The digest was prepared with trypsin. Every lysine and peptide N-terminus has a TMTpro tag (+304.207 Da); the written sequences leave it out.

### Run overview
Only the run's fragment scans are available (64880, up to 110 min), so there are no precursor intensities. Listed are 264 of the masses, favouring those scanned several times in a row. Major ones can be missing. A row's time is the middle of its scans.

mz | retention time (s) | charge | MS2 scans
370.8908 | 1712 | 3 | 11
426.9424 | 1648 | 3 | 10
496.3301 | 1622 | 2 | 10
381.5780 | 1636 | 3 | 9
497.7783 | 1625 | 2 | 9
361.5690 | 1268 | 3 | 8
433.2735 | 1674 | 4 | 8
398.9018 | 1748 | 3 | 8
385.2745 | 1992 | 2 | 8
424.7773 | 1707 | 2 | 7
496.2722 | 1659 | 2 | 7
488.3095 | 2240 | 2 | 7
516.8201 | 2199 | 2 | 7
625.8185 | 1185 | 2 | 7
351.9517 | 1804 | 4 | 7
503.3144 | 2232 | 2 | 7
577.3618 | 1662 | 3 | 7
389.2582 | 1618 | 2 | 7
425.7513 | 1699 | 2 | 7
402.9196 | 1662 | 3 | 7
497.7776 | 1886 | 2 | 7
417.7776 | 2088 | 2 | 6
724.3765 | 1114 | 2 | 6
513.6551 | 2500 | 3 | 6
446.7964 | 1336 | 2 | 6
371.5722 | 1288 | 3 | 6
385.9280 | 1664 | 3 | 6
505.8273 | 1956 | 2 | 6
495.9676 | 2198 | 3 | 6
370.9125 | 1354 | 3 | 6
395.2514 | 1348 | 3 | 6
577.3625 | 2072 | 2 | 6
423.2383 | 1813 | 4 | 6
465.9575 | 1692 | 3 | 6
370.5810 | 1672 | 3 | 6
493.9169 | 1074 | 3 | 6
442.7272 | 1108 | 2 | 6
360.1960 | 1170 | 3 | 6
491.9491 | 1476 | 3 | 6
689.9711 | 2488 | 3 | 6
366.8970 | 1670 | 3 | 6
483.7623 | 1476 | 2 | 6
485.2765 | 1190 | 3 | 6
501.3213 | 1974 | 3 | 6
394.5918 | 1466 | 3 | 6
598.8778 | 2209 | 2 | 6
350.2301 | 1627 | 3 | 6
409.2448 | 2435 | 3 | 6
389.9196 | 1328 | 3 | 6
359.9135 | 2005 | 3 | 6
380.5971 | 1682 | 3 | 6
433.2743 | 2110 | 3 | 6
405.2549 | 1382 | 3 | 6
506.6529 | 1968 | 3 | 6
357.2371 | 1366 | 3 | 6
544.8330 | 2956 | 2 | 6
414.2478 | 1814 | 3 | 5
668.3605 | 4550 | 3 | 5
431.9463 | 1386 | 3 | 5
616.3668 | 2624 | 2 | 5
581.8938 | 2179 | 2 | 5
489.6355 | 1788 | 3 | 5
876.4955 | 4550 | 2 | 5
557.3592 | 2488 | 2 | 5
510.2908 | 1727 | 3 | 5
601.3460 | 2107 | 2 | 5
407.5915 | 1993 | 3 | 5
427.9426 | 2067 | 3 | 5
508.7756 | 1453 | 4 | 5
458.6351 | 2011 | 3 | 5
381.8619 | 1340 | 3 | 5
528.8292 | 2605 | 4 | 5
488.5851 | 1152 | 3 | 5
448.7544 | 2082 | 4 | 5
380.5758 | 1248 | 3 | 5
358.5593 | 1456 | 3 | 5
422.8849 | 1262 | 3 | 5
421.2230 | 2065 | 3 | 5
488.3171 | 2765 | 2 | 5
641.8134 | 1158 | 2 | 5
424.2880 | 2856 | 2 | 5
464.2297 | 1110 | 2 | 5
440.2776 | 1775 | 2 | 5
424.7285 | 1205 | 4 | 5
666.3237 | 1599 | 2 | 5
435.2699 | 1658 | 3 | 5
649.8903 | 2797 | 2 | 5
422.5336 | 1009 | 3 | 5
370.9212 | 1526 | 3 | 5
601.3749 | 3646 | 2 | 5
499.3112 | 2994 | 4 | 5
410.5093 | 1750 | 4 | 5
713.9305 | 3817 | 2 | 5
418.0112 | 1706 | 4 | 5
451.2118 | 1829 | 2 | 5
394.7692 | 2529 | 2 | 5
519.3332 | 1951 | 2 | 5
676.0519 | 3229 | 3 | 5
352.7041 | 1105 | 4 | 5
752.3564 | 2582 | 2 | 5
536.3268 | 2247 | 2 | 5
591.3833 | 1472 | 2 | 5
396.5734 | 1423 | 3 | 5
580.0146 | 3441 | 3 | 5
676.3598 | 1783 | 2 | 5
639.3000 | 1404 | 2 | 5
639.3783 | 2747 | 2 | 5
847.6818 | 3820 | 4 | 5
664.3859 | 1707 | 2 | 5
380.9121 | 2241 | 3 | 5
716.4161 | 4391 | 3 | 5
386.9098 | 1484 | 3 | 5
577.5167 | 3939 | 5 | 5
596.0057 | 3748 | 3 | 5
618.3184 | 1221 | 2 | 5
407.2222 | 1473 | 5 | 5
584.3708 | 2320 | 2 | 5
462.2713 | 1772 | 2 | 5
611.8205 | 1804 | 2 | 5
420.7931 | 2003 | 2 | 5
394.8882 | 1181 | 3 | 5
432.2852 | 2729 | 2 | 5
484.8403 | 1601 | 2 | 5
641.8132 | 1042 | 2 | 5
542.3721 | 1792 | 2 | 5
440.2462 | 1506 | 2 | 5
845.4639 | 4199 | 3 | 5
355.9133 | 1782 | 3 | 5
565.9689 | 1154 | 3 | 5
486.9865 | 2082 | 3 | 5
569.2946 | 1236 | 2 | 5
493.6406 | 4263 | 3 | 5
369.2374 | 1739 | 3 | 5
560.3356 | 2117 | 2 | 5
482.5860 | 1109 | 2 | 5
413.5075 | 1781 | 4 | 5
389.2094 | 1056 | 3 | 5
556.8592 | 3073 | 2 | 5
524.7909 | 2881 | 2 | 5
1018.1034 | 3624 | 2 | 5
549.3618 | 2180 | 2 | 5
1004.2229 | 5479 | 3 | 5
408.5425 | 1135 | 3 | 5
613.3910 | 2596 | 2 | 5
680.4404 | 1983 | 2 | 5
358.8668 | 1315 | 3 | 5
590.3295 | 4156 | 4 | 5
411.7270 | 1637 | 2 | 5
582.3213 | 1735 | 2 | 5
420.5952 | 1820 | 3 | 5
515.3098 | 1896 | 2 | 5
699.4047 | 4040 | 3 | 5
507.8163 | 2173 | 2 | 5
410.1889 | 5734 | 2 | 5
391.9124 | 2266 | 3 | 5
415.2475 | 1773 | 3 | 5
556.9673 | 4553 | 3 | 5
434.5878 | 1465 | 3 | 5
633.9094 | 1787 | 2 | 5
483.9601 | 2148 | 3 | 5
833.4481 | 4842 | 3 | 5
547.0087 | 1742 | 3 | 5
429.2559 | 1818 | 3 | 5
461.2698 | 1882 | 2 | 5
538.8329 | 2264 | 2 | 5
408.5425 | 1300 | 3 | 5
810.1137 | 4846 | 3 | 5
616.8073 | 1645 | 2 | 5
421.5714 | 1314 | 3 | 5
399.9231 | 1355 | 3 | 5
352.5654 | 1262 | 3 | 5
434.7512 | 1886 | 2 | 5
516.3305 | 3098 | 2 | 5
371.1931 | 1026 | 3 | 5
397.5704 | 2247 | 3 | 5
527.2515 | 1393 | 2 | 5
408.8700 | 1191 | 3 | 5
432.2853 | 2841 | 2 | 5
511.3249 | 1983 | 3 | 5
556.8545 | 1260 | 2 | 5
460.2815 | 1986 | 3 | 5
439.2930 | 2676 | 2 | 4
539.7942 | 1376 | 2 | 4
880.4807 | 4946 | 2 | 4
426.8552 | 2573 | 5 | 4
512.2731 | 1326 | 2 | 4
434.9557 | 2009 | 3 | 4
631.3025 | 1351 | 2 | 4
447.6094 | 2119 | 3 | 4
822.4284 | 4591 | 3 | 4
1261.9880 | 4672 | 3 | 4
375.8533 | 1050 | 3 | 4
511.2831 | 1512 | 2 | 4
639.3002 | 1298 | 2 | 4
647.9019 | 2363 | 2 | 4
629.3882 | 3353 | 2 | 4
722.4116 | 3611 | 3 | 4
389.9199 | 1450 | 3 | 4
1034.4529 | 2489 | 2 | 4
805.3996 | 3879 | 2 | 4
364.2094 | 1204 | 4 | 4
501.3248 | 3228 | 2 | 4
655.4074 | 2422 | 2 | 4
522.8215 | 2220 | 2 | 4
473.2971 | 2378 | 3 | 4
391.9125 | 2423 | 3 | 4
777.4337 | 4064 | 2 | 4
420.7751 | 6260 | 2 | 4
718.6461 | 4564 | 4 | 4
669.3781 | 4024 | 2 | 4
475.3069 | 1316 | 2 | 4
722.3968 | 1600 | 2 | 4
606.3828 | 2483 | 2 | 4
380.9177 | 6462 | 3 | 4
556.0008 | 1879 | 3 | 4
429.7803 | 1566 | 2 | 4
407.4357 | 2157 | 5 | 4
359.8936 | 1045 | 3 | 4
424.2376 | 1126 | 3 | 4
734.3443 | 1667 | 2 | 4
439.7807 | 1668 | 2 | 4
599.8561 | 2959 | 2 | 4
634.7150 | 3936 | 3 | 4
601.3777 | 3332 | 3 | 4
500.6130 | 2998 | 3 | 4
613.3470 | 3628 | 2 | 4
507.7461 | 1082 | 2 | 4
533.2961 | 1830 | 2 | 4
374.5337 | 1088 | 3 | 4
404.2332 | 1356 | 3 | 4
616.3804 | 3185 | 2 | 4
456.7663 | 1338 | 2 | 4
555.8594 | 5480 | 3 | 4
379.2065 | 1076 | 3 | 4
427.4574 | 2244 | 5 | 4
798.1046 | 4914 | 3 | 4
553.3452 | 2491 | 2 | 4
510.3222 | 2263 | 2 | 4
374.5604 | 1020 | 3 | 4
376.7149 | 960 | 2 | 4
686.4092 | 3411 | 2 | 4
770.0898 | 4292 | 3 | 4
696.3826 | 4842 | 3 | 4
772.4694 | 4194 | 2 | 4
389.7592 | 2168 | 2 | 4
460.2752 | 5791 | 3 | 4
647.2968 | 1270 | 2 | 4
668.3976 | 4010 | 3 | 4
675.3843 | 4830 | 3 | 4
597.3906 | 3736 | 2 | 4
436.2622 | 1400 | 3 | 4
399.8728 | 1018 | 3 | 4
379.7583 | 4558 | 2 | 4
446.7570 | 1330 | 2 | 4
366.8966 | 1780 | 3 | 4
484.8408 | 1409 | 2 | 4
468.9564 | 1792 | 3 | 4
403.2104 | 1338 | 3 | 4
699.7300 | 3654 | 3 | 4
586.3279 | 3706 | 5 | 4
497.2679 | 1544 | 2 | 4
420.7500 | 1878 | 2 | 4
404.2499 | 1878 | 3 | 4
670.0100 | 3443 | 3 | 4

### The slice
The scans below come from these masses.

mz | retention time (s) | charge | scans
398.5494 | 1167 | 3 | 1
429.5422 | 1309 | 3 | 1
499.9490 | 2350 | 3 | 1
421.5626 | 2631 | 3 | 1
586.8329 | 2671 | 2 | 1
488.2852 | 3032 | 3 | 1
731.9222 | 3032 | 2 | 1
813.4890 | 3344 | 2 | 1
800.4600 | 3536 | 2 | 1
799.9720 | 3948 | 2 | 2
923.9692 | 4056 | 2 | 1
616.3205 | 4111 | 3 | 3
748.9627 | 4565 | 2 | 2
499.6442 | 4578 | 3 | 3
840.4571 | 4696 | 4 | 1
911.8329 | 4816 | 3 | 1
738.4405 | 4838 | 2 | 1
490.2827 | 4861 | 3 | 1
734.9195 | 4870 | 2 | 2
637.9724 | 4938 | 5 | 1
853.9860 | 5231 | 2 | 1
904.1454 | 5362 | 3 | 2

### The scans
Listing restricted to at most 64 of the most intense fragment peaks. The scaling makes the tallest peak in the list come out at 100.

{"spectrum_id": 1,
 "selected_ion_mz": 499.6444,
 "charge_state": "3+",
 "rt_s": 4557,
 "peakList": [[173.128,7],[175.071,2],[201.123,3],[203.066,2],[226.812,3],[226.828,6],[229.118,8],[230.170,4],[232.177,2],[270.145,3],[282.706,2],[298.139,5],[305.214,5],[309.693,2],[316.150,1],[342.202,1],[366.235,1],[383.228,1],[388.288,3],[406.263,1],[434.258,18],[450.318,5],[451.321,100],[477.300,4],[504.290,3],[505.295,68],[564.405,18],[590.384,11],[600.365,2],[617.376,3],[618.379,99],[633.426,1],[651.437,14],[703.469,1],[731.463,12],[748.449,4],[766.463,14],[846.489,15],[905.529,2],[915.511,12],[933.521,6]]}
Likeliest peptide: EALLDSLK - near certain, 99%
Peak identities: y_1+ (451.321), y_2+ (564.405), y_2++ (282.706), y_3+ (651.437), y_4+ (766.463), b_1+ (434.258), b_2+ (505.295), b_3+ (618.379), b_4+ (731.463), b_5+ (846.489), b_6+ (933.521), y_3-H2O+ (633.426), y_4-H2O+ (748.449), b_3-H2O+ (600.365), b_6-H2O+ (915.511), a_1+ (406.263), a_2+ (477.300), a_3+ (590.384), a_4+ (703.469), a_6+ (905.529), internal SL-CO (173.128), internal DS-CO (175.071), internal SL (201.123), internal DS (203.066), internal LD (229.118), internal LDS-H2O (298.139), internal LDS (316.150), internal LLD (342.202), cleaved tag (305.214)

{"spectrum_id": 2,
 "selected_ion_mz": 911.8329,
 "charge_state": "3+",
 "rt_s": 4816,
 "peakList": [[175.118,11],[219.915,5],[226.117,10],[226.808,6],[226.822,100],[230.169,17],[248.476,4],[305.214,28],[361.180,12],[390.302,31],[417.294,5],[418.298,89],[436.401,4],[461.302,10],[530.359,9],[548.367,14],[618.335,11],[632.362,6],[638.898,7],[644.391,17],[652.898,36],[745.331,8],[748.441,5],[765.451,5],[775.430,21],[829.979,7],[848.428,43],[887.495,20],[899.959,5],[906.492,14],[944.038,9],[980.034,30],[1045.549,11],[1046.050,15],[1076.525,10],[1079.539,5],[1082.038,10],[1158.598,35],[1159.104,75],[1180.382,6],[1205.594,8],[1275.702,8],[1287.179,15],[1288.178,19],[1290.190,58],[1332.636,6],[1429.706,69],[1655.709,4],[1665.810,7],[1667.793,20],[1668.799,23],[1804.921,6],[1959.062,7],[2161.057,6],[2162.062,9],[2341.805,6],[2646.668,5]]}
Likeliest peptide: LPEMPKPQQLDTEMAQLR - near certain, 99%
Peak identities: y_1+ (175.118), y_5+ (618.335), y_7+ (848.428), y_9+ (1076.525), y_11+ (1332.636), y_12+ (1429.706), y_14+ (1959.062), y_14++ (980.034), y_15++ (1045.549), y_17++ (1158.598), b_1+ (418.298), b_3+ (644.391), b_4+ (775.430), b_6++ (652.898), b_8++ (765.451), a_1+ (390.302), internal PQ (226.117), internal PK (530.359), internal PEMPK (887.495), cleaved tag (305.214), y_15++ 13C (1046.050), y_17++ 13C (1159.104)

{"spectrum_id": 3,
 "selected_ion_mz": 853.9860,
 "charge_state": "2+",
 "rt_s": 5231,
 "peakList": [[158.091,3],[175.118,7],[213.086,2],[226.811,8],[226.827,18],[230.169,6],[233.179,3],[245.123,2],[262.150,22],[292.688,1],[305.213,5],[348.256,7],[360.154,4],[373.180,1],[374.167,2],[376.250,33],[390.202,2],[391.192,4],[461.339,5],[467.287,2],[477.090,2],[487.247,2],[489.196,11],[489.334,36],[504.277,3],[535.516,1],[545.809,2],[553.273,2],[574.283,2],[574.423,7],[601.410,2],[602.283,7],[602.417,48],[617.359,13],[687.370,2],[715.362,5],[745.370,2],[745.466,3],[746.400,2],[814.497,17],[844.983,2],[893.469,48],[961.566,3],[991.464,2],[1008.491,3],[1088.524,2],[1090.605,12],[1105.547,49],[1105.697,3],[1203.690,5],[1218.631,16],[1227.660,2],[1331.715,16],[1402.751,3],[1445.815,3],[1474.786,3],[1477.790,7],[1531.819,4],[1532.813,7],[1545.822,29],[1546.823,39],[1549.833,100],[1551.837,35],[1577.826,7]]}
Likeliest peptide: ALLPDFEIIESR - near certain, 99%
Peak identities: y_1+ (175.118), y_2+ (262.150), y_3+ (391.192), y_4+ (504.277), y_5+ (617.359), y_6+ (746.400), y_7+ (893.469), y_8+ (1008.491), y_9+ (1105.547), y_9++ (553.273), y_10+ (1218.631), y_11+ (1331.715), b_1+ (376.250), b_2+ (489.334), b_3+ (602.417), b_5+ (814.497), b_6+ (961.566), b_7+ (1090.605), b_8+ (1203.690), b_10+ (1445.815), y_1-NH3+ (158.091), y_2-NH3+ (245.123), y_3-H2O+ (373.180), y_3-NH3+ (374.167), y_4-NH3+ (487.247), y_8-NH3+ (991.464), y_9-NH3+ (1088.524), a_1+ (348.256), a_2+ (461.339), a_3+ (574.423), precursor-H2O++ (844.983), internal PD (213.086), internal PDF (360.154), internal FEI (390.202), internal PDFE (489.196), internal PDFEI (602.283), internal PDFEII (715.362), cleaved tag (305.213)

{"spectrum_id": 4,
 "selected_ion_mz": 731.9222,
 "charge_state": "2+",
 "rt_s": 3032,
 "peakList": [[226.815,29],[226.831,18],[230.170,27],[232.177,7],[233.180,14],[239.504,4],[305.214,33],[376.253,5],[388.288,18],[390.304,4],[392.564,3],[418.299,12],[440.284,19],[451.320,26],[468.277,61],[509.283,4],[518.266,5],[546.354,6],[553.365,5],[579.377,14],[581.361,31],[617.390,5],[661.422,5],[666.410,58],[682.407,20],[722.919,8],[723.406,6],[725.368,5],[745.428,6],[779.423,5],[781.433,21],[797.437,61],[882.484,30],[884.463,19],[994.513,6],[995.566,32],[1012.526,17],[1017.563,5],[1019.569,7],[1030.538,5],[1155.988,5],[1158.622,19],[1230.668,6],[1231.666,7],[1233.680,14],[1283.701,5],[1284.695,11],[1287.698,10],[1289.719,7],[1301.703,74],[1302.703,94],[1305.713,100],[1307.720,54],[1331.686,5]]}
Likeliest peptide: YLTDSQK - near certain, 99%
Peak identities: y_1+ (451.320), y_2+ (579.377), y_3+ (666.410), y_4+ (781.433), y_5+ (882.484), y_6+ (995.566), b_1+ (468.277), b_2+ (581.361), b_3+ (682.407), b_4+ (797.437), b_5+ (884.463), b_6+ (1012.526), b_4-H2O+ (779.423), b_6-H2O+ (994.513), a_1+ (440.284), a_2+ (553.365), precursor-H2O++ (722.919), precursor-NH3++ (723.406), cleaved tag (305.214)

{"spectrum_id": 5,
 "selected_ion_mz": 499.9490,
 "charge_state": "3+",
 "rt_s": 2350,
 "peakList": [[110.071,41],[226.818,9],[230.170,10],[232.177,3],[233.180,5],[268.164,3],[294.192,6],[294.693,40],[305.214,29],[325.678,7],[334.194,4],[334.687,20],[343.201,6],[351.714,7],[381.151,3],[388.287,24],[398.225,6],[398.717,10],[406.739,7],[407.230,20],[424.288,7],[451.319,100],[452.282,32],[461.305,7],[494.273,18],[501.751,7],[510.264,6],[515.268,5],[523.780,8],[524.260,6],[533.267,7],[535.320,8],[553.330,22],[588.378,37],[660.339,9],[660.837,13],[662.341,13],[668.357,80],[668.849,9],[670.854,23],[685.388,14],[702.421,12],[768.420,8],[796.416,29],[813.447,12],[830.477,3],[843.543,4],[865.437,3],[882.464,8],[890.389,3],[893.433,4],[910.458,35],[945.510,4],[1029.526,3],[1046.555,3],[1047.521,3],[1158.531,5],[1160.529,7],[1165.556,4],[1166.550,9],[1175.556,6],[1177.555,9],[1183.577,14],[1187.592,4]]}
Likeliest peptide: FTDQNHK - near certain, 99%
Peak identities: y_1+ (451.319), y_2+ (588.378), y_2++ (294.693), y_3+ (702.421), y_3++ (351.714), y_4+ (830.477), y_5+ (945.510), y_6+ (1046.555), y_6++ (523.780), b_1+ (452.282), b_2+ (553.330), b_3+ (668.357), b_4+ (796.416), b_5+ (910.458), b_6+ (1047.521), b_6++ (524.260), y_3-NH3+ (685.388), y_3-NH3++ (343.201), y_4-NH3+ (813.447), y_4-NH3++ (407.230), y_6-NH3++ (515.268), b_2-H2O+ (535.320), b_5-NH3+ (893.433), a_1+ (424.288), a_4+ (768.420), a_5+ (882.464), precursor-NH3+++ (494.273), imm(H) (110.071), cleaved tag (305.214)

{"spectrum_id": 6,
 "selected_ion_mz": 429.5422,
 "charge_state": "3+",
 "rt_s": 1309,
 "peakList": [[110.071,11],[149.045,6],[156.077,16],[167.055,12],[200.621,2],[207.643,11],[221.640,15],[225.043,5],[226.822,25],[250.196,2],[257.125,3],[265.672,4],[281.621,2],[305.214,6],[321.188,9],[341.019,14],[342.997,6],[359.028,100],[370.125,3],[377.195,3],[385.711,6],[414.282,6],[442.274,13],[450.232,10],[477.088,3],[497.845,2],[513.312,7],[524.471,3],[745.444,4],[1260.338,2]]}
Likeliest peptide: HAQEEMTH - near certain, 99%
Peak identities: y_1+ (156.077), y_2+ (257.125), b_1+ (442.274), b_1++ (221.640), b_2+ (513.312), b_3++ (321.188), b_4++ (385.711), b_5++ (450.232), b_4-NH3++ (377.195), a_1+ (414.282), imm(H) (110.071), cleaved tag (305.214)

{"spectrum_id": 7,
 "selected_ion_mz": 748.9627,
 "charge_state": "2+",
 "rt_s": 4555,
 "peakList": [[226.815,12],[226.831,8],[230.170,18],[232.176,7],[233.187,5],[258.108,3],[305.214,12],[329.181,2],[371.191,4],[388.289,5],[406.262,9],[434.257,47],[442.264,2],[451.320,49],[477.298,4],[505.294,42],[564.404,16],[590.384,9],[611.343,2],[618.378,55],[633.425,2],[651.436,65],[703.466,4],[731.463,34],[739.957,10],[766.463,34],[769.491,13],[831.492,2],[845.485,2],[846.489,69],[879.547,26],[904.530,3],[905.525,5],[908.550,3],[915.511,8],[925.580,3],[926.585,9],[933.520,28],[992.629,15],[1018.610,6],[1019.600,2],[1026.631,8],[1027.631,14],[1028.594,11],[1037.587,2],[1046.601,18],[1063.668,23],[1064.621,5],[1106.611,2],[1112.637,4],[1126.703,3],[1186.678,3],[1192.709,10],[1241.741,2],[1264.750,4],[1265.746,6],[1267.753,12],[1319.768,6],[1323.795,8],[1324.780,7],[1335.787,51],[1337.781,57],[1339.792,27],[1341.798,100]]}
Same neutral mass as scan 1, in a different charge state and at about the same time. Recurring here: that scan's b_3+, b_4+, b_5+, b_6+, y_1+, y_2+, y_3+ and y_4+.
Likeliest peptide: EALLDSLK - near certain, 99%
Peak identities: y_1+ (451.320), y_2+ (564.404), y_3+ (651.436), y_4+ (766.463), y_5+ (879.547), y_6+ (992.629), y_7+ (1063.668), b_1+ (434.257), b_2+ (505.294), b_3+ (618.378), b_4+ (731.463), b_5+ (846.489), b_6+ (933.520), b_7+ (1046.601), y_3-H2O+ (633.425), b_6-H2O+ (915.511), b_7-H2O+ (1028.594), a_1+ (406.262), a_2+ (477.298), a_3+ (590.384), a_4+ (703.466), a_6+ (905.525), a_7+ (1018.610), precursor-H2O++ (739.957), cleaved tag (305.214)

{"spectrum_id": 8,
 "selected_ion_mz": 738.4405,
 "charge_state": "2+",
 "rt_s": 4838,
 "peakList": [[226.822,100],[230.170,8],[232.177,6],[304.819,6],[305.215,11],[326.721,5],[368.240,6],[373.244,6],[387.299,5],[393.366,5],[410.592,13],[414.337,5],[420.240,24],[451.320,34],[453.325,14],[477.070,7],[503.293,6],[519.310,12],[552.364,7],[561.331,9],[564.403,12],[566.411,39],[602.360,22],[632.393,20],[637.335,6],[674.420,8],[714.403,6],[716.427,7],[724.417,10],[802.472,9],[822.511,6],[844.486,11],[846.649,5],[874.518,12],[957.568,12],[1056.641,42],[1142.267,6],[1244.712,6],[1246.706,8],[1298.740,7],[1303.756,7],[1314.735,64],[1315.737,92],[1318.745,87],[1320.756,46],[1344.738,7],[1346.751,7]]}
Likeliest peptide: DVILEVTGGIR - near certain, 99%
Peak identities: y_5+ (503.293), y_6+ (602.360), y_8+ (844.486), y_9+ (957.568), y_10+ (1056.641), b_1+ (420.240), b_2+ (519.310), b_3+ (632.393), b_5+ (874.518), cleaved tag (305.215)

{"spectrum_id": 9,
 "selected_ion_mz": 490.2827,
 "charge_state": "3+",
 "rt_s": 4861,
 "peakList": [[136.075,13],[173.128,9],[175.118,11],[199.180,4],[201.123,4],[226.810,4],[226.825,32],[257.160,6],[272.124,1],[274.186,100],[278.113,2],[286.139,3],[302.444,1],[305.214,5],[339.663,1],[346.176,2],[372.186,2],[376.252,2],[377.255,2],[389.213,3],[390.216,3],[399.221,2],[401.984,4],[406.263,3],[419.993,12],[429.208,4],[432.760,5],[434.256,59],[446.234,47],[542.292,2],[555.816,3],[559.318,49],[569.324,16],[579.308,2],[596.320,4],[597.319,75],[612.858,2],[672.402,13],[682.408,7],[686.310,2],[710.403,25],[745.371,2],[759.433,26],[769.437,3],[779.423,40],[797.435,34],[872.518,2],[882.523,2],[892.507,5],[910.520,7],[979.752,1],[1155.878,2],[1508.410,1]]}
Likeliest peptide: EYLSLIGDVR - near certain, 99%
Peak identities: y_1+ (175.118), y_2+ (274.186), y_3+ (389.213), y_4+ (446.234), y_5+ (559.318), y_6+ (672.402), y_7+ (759.433), y_8+ (872.518), b_1+ (434.256), b_2+ (597.319), b_3+ (710.403), b_4+ (797.435), b_5+ (910.520), y_2-NH3+ (257.160), y_3-NH3+ (372.186), y_4-NH3+ (429.208), y_5-NH3+ (542.292), b_2-H2O+ (579.308), b_4-H2O+ (779.423), b_5-H2O+ (892.507), a_1+ (406.263), a_2+ (569.324), a_3+ (682.408), a_4+ (769.437), a_5+ (882.523), internal LS-CO (173.128), internal LS (201.123), internal GDV (272.124), internal IGD (286.139), internal LIGD (399.221), imm(Y) (136.075), cleaved tag (305.214)

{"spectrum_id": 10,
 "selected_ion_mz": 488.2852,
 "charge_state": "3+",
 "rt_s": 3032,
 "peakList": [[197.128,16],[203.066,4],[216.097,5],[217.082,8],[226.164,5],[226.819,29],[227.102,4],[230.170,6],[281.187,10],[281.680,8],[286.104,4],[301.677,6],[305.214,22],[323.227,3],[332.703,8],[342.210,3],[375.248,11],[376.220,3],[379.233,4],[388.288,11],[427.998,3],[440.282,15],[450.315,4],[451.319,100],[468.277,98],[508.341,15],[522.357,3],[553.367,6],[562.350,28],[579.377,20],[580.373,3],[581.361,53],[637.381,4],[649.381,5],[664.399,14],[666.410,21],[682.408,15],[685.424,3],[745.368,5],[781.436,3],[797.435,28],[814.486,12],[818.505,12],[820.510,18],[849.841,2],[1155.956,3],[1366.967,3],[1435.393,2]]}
The same neutral mass as scan 4, at another charge and at about the same time. The peaks in common include scan 4's b_1+, b_2+, b_3+, b_4+, y_1+, y_2+, y_3+ and y_4+.
Likeliest peptide: YLTDSQK - near certain, 99%
Peak identities: y_1+ (451.319), y_1++ (226.164), y_2+ (579.377), y_3+ (666.410), y_4+ (781.436), b_1+ (468.277), b_2+ (581.361), b_3+ (682.408), b_4+ (797.435), y_2-NH3+ (562.350), y_2-NH3++ (281.680), y_3-NH3+ (649.381), b_3-H2O+ (664.399), a_1+ (440.282), a_2+ (553.367), internal DS (203.066), internal SQ (216.097), internal TD (217.082), cleaved tag (305.214)

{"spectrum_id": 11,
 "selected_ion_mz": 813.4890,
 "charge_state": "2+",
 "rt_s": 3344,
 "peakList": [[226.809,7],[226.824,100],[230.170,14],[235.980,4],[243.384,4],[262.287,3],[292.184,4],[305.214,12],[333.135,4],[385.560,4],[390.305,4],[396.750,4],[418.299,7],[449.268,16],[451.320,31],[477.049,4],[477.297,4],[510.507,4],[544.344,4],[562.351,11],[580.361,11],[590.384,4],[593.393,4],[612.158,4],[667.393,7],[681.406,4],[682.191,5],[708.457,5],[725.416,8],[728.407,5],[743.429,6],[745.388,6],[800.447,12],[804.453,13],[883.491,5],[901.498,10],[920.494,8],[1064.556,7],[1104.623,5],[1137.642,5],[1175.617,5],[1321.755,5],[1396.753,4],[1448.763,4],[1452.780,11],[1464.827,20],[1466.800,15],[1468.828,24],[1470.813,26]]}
Likeliest peptide: IATNSELAAK - very likely, 90%
Peak identities: y_1+ (451.320), y_3+ (593.393), y_8+ (1137.642), b_1+ (418.299), b_3+ (590.384), b_6+ (920.494), b_8+ (1104.623), a_1+ (390.305), cleaved tag (305.214)

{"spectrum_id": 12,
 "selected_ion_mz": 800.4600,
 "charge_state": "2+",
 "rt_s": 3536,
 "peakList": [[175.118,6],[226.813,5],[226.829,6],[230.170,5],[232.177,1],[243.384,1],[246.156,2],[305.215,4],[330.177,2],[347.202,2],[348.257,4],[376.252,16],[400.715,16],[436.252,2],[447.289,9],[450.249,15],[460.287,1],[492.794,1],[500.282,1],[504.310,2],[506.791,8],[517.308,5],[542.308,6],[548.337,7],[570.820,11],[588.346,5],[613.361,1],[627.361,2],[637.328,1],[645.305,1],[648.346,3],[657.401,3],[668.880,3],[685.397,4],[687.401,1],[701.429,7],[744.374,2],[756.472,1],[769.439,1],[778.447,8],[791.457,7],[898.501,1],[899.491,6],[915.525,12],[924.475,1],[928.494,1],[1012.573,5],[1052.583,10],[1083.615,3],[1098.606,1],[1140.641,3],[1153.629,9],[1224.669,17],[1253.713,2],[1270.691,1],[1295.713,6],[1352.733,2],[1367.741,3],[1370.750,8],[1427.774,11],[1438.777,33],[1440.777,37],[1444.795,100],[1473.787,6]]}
Likeliest peptide: AATHDVLAGLTAR - near certain, 99%
Peak identities: y_1+ (175.118), y_2+ (246.156), y_3+ (347.202), y_4+ (460.287), y_5+ (517.308), y_6+ (588.346), y_7+ (701.429), y_9+ (915.525), y_10+ (1052.583), y_11+ (1153.629), y_12+ (1224.669), b_1+ (376.252), b_2+ (447.289), b_3+ (548.337), b_4+ (685.397), b_6+ (899.491), b_6++ (450.249), b_7+ (1012.573), b_7++ (506.791), b_8+ (1083.615), b_8++ (542.308), b_9+ (1140.641), b_9++ (570.820), b_10+ (1253.713), b_10++ (627.361), y_3-NH3+ (330.177), y_5-NH3+ (500.282), y_9-NH3+ (898.501), b_11-H2O++ (668.880), a_1+ (348.257), a_4+ (657.401), precursor-H2O++ (791.457), cleaved tag (305.215)

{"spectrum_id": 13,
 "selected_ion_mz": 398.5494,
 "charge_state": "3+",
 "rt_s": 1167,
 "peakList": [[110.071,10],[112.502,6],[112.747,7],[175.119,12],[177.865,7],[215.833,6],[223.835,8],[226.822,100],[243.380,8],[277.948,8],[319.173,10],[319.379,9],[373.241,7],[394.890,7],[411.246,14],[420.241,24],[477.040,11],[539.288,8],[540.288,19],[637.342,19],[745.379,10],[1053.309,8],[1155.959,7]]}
Likeliest peptide: DHPEVHR - very likely, 95%
Peak identities: y_1+ (175.119), y_3+ (411.246), y_4+ (540.288), y_5+ (637.342), y_5++ (319.173), b_1+ (420.241), b_2-H2O+ (539.288), imm(H) (110.071)

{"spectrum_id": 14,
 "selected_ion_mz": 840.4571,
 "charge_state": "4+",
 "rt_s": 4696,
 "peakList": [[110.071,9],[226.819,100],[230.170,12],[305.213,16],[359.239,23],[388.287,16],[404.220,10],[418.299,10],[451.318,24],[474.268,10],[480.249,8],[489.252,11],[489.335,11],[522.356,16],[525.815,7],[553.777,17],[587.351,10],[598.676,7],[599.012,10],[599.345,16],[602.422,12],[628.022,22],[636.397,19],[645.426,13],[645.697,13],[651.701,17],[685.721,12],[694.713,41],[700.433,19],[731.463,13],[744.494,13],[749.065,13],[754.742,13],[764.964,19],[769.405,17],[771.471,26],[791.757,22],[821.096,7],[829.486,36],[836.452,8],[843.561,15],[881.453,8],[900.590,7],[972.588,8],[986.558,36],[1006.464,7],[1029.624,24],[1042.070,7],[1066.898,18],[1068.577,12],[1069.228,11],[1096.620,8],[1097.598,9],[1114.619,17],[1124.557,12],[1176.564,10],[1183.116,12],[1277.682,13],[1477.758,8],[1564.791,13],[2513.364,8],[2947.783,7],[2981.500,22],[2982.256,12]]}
Likeliest peptide: AILETYTKEHSAEYQSQALIDLAR - near certain, 98%
Peak identities: y_3+ (359.239), y_4+ (474.268), y_5+ (587.351), y_6+ (700.433), y_7+ (771.471), y_9+ (986.558), y_10+ (1114.619), y_11+ (1277.682), y_13+ (1477.758), y_14+ (1564.791), b_2+ (489.335), b_3+ (602.422), b_4+ (731.463), b_7+ (1096.620), b_8++ (764.964), b_9++ (829.486), b_10+++ (599.012), b_11+++ (628.022), b_12+++ (651.701), b_13+++ (694.713), b_14+++ (749.065), b_15+++ (791.757), y_10-NH3+ (1097.598), imm(H) (110.071), cleaved tag (305.213), b_10+++ 13C (599.345)
Likely co-fragmented peptide: IINVVGEPIDEM(ox)GPVNAK (3+), giving y_1+ (451.318), y_2+ (522.356), y_3+ (636.397), b_3+ (645.426), b_4+ (744.494), b_5+ (843.561), b_7+ (1029.624)

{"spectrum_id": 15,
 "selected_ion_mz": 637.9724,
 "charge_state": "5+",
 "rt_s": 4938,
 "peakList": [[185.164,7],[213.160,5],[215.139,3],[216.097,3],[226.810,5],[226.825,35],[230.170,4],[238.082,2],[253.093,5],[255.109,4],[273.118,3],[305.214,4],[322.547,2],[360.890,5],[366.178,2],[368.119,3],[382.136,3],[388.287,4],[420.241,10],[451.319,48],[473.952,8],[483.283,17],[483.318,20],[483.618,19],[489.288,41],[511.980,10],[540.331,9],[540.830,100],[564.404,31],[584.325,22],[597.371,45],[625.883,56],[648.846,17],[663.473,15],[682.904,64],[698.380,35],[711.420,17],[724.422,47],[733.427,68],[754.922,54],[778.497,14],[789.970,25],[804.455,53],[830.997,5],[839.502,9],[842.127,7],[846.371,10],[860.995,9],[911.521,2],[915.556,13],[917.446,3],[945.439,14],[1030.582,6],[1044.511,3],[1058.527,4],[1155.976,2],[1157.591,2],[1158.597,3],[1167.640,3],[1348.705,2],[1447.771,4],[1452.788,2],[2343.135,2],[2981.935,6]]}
Likeliest peptide: DLKDLGNTLVIVEHDHDVIK - near certain, 99%
Peak identities: y_1+ (451.319), y_2+ (564.404), y_3+ (663.473), y_4+ (778.497), y_5+ (915.556), y_6+ (1030.582), y_7+ (1167.640), y_7++ (584.325), y_8++ (648.846), y_9++ (698.380), y_10++ (754.922), y_11++ (804.455), y_12++ (860.995), y_13++ (911.521), b_1+ (420.241), b_3++ (483.318), b_4++ (540.830), b_5++ (597.371), b_6++ (625.883), b_7++ (682.904), b_8++ (733.427), b_9++ (789.970), b_10++ (839.502), b_8-H2O++ (724.422), b_10-NH3++ (830.997), internal LV-CO (185.164), internal LV (213.160), internal TL (215.139), internal NT (216.097), internal HD (253.093), internal GNT-H2O (255.109), internal GNT (273.118), internal VEH (366.178), internal DHD (368.119), internal EHD (382.136), cleaved tag (305.214)

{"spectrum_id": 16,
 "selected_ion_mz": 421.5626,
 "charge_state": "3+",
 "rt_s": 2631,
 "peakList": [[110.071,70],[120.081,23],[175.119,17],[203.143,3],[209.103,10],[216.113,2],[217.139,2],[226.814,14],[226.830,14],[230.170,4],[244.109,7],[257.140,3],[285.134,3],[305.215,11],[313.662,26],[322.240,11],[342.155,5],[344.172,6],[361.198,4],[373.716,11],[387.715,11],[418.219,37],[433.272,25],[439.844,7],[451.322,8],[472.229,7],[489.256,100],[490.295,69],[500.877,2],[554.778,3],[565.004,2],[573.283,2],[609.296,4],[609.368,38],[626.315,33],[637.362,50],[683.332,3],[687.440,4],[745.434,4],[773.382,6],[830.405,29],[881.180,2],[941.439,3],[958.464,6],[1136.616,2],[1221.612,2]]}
Likeliest peptide: QGFHAGWR - near certain, 99%
Peak identities: y_1+ (175.119), y_2+ (361.198), y_3+ (418.219), y_4+ (489.256), y_5+ (626.315), y_5++ (313.662), y_6+ (773.382), y_7+ (830.405), b_1+ (433.272), b_2+ (490.295), b_3+ (637.362), b_4++ (387.715), y_2-NH3+ (344.172), y_4-NH3+ (472.229), a_3+ (609.368), internal HA (209.103), internal GW-CO (216.113), internal GW (244.109), internal FH-CO (257.140), internal FH (285.134), internal GFH (342.155), imm(H) (110.071), imm(F) (120.081), cleaved tag (305.215)

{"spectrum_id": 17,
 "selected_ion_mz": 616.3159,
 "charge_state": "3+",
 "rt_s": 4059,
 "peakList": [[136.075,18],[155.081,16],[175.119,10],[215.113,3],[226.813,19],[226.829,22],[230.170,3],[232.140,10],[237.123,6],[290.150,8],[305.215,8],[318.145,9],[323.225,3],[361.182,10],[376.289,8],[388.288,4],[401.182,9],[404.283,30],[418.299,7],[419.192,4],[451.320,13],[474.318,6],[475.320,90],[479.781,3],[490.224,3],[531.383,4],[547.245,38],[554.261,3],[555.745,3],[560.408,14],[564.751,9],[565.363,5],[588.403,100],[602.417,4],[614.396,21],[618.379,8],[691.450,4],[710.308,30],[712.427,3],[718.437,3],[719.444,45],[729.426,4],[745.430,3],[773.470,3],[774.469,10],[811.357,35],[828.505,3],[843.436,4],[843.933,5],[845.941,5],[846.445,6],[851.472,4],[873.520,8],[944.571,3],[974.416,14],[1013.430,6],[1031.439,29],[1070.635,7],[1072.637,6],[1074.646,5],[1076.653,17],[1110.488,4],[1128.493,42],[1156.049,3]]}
Likeliest peptide: VAIMPGYTYGEEGR - near certain, 99%
Peak identities: y_1+ (175.119), y_2+ (232.140), y_3+ (361.182), y_4+ (490.224), y_5+ (547.245), y_6+ (710.308), y_7+ (811.357), y_8+ (974.416), y_9+ (1031.439), y_10+ (1128.493), y_10++ (564.751), b_1+ (404.283), b_2+ (475.320), b_3+ (588.403), b_4+ (719.444), b_6+ (873.520), y_2-NH3+ (215.113), y_9-H2O+ (1013.430), y_10-H2O+ (1110.488), y_10-H2O++ (555.745), a_1+ (376.289), a_3+ (560.408), a_4+ (691.450), internal PG (155.081), internal PGY (318.145), internal PGYT (419.192), imm(Y) (136.075), cleaved tag (305.215)

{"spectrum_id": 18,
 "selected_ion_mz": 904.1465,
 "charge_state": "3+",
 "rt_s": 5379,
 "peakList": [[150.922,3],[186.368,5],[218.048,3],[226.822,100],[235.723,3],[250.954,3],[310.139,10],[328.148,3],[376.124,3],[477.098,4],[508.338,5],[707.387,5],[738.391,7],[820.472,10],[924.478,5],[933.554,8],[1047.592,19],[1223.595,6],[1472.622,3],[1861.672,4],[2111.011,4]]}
Likeliest peptide: unassigned

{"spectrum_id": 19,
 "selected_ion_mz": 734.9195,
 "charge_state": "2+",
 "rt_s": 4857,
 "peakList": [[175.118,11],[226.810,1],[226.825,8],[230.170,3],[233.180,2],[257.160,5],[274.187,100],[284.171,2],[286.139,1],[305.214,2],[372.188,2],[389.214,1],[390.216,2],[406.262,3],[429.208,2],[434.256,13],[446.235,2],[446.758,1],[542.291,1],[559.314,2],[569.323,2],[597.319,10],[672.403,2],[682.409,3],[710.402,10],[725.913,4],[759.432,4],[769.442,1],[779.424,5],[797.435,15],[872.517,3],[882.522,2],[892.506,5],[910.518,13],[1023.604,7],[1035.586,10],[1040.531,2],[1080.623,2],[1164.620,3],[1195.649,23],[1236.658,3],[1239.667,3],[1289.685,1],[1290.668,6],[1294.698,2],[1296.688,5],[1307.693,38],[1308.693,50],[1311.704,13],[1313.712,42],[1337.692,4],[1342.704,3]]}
The same neutral mass as scan 9, in a different charge state and at about the same time. The peaks in common include scan 9's y_1+, y_2+, y_3+, y_4+, y_5+, y_6+, y_7+ and y_8+.
Likeliest peptide: EYLSLIGDVR - near certain, 99%
Peak identities: y_1+ (175.118), y_2+ (274.187), y_3+ (389.214), y_4+ (446.235), y_5+ (559.314), y_6+ (672.403), y_7+ (759.432), y_8+ (872.517), y_9+ (1035.586), b_1+ (434.256), b_2+ (597.319), b_3+ (710.402), b_4+ (797.435), b_5+ (910.518), b_6+ (1023.604), b_7+ (1080.623), b_8+ (1195.649), y_2-NH3+ (257.160), y_3-NH3+ (372.188), y_4-NH3+ (429.208), y_5-NH3+ (542.291), b_4-H2O+ (779.424), b_5-H2O+ (892.506), a_1+ (406.262), a_2+ (569.323), a_3+ (682.409), a_4+ (769.442), a_5+ (882.522), precursor-H2O++ (725.913), internal IGD (286.139), cleaved tag (305.214)

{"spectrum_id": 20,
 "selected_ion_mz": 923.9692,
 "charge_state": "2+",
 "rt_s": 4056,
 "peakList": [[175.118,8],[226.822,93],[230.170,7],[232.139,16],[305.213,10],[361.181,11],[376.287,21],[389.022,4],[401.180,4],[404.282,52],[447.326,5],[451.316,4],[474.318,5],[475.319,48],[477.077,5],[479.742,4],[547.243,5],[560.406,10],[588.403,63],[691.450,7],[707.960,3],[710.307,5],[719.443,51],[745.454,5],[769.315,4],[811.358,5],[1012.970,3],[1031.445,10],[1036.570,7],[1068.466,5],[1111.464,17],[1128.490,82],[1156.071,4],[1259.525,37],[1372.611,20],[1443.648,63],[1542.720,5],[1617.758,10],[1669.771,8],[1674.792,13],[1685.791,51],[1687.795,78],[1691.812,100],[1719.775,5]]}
The same neutral mass as scan 17, at another charge and at about the same time. The peaks in common include scan 17's y_1+, y_2+, y_3+, y_5+, y_6+, y_7+, y_9+ and y_10+.
Likeliest peptide: VAIMPGYTYGEEGR - near certain, 99%
Peak identities: y_1+ (175.118), y_2+ (232.139), y_3+ (361.181), y_5+ (547.243), y_6+ (710.307), y_7+ (811.358), y_9+ (1031.445), y_10+ (1128.490), y_11+ (1259.525), y_12+ (1372.611), y_13+ (1443.648), b_1+ (404.282), b_2+ (475.319), b_3+ (588.403), b_4+ (719.443), b_7+ (1036.570), y_10-NH3+ (1111.464), a_1+ (376.287), a_2+ (447.326), a_3+ (560.406), a_4+ (691.450), cleaved tag (305.213)

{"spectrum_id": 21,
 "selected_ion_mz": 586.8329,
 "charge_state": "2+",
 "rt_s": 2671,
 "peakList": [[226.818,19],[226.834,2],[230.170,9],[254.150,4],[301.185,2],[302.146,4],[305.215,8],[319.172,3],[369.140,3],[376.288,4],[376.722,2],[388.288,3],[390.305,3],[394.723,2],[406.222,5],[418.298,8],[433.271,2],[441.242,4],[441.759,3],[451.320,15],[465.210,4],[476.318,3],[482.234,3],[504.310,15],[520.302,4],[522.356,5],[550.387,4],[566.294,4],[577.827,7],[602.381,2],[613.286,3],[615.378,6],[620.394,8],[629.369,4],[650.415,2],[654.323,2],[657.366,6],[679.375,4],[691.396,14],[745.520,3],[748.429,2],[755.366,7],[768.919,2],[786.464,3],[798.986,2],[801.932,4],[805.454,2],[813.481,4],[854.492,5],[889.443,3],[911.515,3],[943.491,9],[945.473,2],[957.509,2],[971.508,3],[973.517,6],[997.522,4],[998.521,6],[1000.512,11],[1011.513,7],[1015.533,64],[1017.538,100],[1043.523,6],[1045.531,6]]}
Likeliest peptide: LTTAYGSR - very likely, 90%
Peak identities: y_3+ (319.172), y_4+ (482.234), y_6+ (654.323), y_7+ (755.366), b_1+ (418.298), b_3+ (620.394), b_5+ (854.492), b_6+ (911.515), y_3-NH3+ (302.146), y_4-NH3+ (465.210), b_3-H2O+ (602.381), a_1+ (390.305), precursor-H2O++ (577.827), cleaved tag (305.215)
Likely co-fragmented peptide: M(ox)NIHEYQAK (3+), giving y_1+ (451.320), y_2+ (522.356), b_2+ (566.294), y_3+ (650.415), b_3+ (679.375), y_4+ (813.481), b_5+ (945.473)

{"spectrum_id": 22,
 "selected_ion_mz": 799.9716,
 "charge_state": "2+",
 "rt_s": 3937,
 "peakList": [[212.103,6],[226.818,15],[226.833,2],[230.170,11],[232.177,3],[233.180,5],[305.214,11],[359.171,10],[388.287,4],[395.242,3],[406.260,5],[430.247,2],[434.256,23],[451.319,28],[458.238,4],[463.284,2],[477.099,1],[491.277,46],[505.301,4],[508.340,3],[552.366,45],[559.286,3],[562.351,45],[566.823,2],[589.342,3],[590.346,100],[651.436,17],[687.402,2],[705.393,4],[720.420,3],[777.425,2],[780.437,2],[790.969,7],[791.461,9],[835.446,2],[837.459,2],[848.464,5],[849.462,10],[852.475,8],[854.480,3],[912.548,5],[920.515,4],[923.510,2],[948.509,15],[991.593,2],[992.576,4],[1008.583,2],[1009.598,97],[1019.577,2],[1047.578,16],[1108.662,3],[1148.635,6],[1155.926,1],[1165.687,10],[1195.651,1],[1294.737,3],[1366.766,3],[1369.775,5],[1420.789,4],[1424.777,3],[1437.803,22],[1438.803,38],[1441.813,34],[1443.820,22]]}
Likeliest peptide: EGVPNFVTK - near certain, 99%
Peak identities: y_1+ (451.319), y_2+ (552.366), y_3+ (651.436), y_5+ (912.548), y_6+ (1009.598), y_6++ (505.301), y_7+ (1108.662), y_8+ (1165.687), b_1+ (434.256), b_2+ (491.277), b_3+ (590.346), b_4+ (687.402), b_6+ (948.509), b_7+ (1047.578), b_8+ (1148.635), y_6-H2O+ (991.593), y_6-NH3+ (992.576), a_1+ (406.260), a_2+ (463.284), a_3+ (562.351), a_6+ (920.515), a_7+ (1019.577), precursor-H2O++ (790.969), precursor-NH3++ (791.461), internal PN (212.103), internal PNF (359.171), internal VPNF (458.238), internal PNFVT (559.286), cleaved tag (305.214)

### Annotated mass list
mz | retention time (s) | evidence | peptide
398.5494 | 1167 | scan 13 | DHPEVHR
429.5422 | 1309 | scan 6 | HAQEEMTH
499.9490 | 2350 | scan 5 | FTDQNHK
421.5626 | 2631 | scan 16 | QGFHAGWR
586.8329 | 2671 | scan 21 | LTTAYGSR
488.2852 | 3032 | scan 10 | YLTDSQK
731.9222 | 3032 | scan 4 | YLTDSQK
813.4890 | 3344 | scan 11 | IATNSELAAK
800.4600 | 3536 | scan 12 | AATHDVLAGLTAR
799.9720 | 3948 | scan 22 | EGVPNFVTK
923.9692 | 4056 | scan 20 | VAIMPGYTYGEEGR
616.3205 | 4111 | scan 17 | VAIMPGYTYGEEGR
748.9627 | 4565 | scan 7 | EALLDSLK
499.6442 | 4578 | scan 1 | EALLDSLK
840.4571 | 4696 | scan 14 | AILETYTKEHSAEYQSQALIDLAR
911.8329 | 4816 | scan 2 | LPEMPKPQQLDTEMAQLR
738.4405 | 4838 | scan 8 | DVILEVTGGIR
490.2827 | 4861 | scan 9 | EYLSLIGDVR
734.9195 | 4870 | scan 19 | EYLSLIGDVR
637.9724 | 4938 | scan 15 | DLKDLGNTLVIVEHDHDVIK
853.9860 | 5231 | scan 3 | ALLPDFEIIESR
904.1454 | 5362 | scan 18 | unknown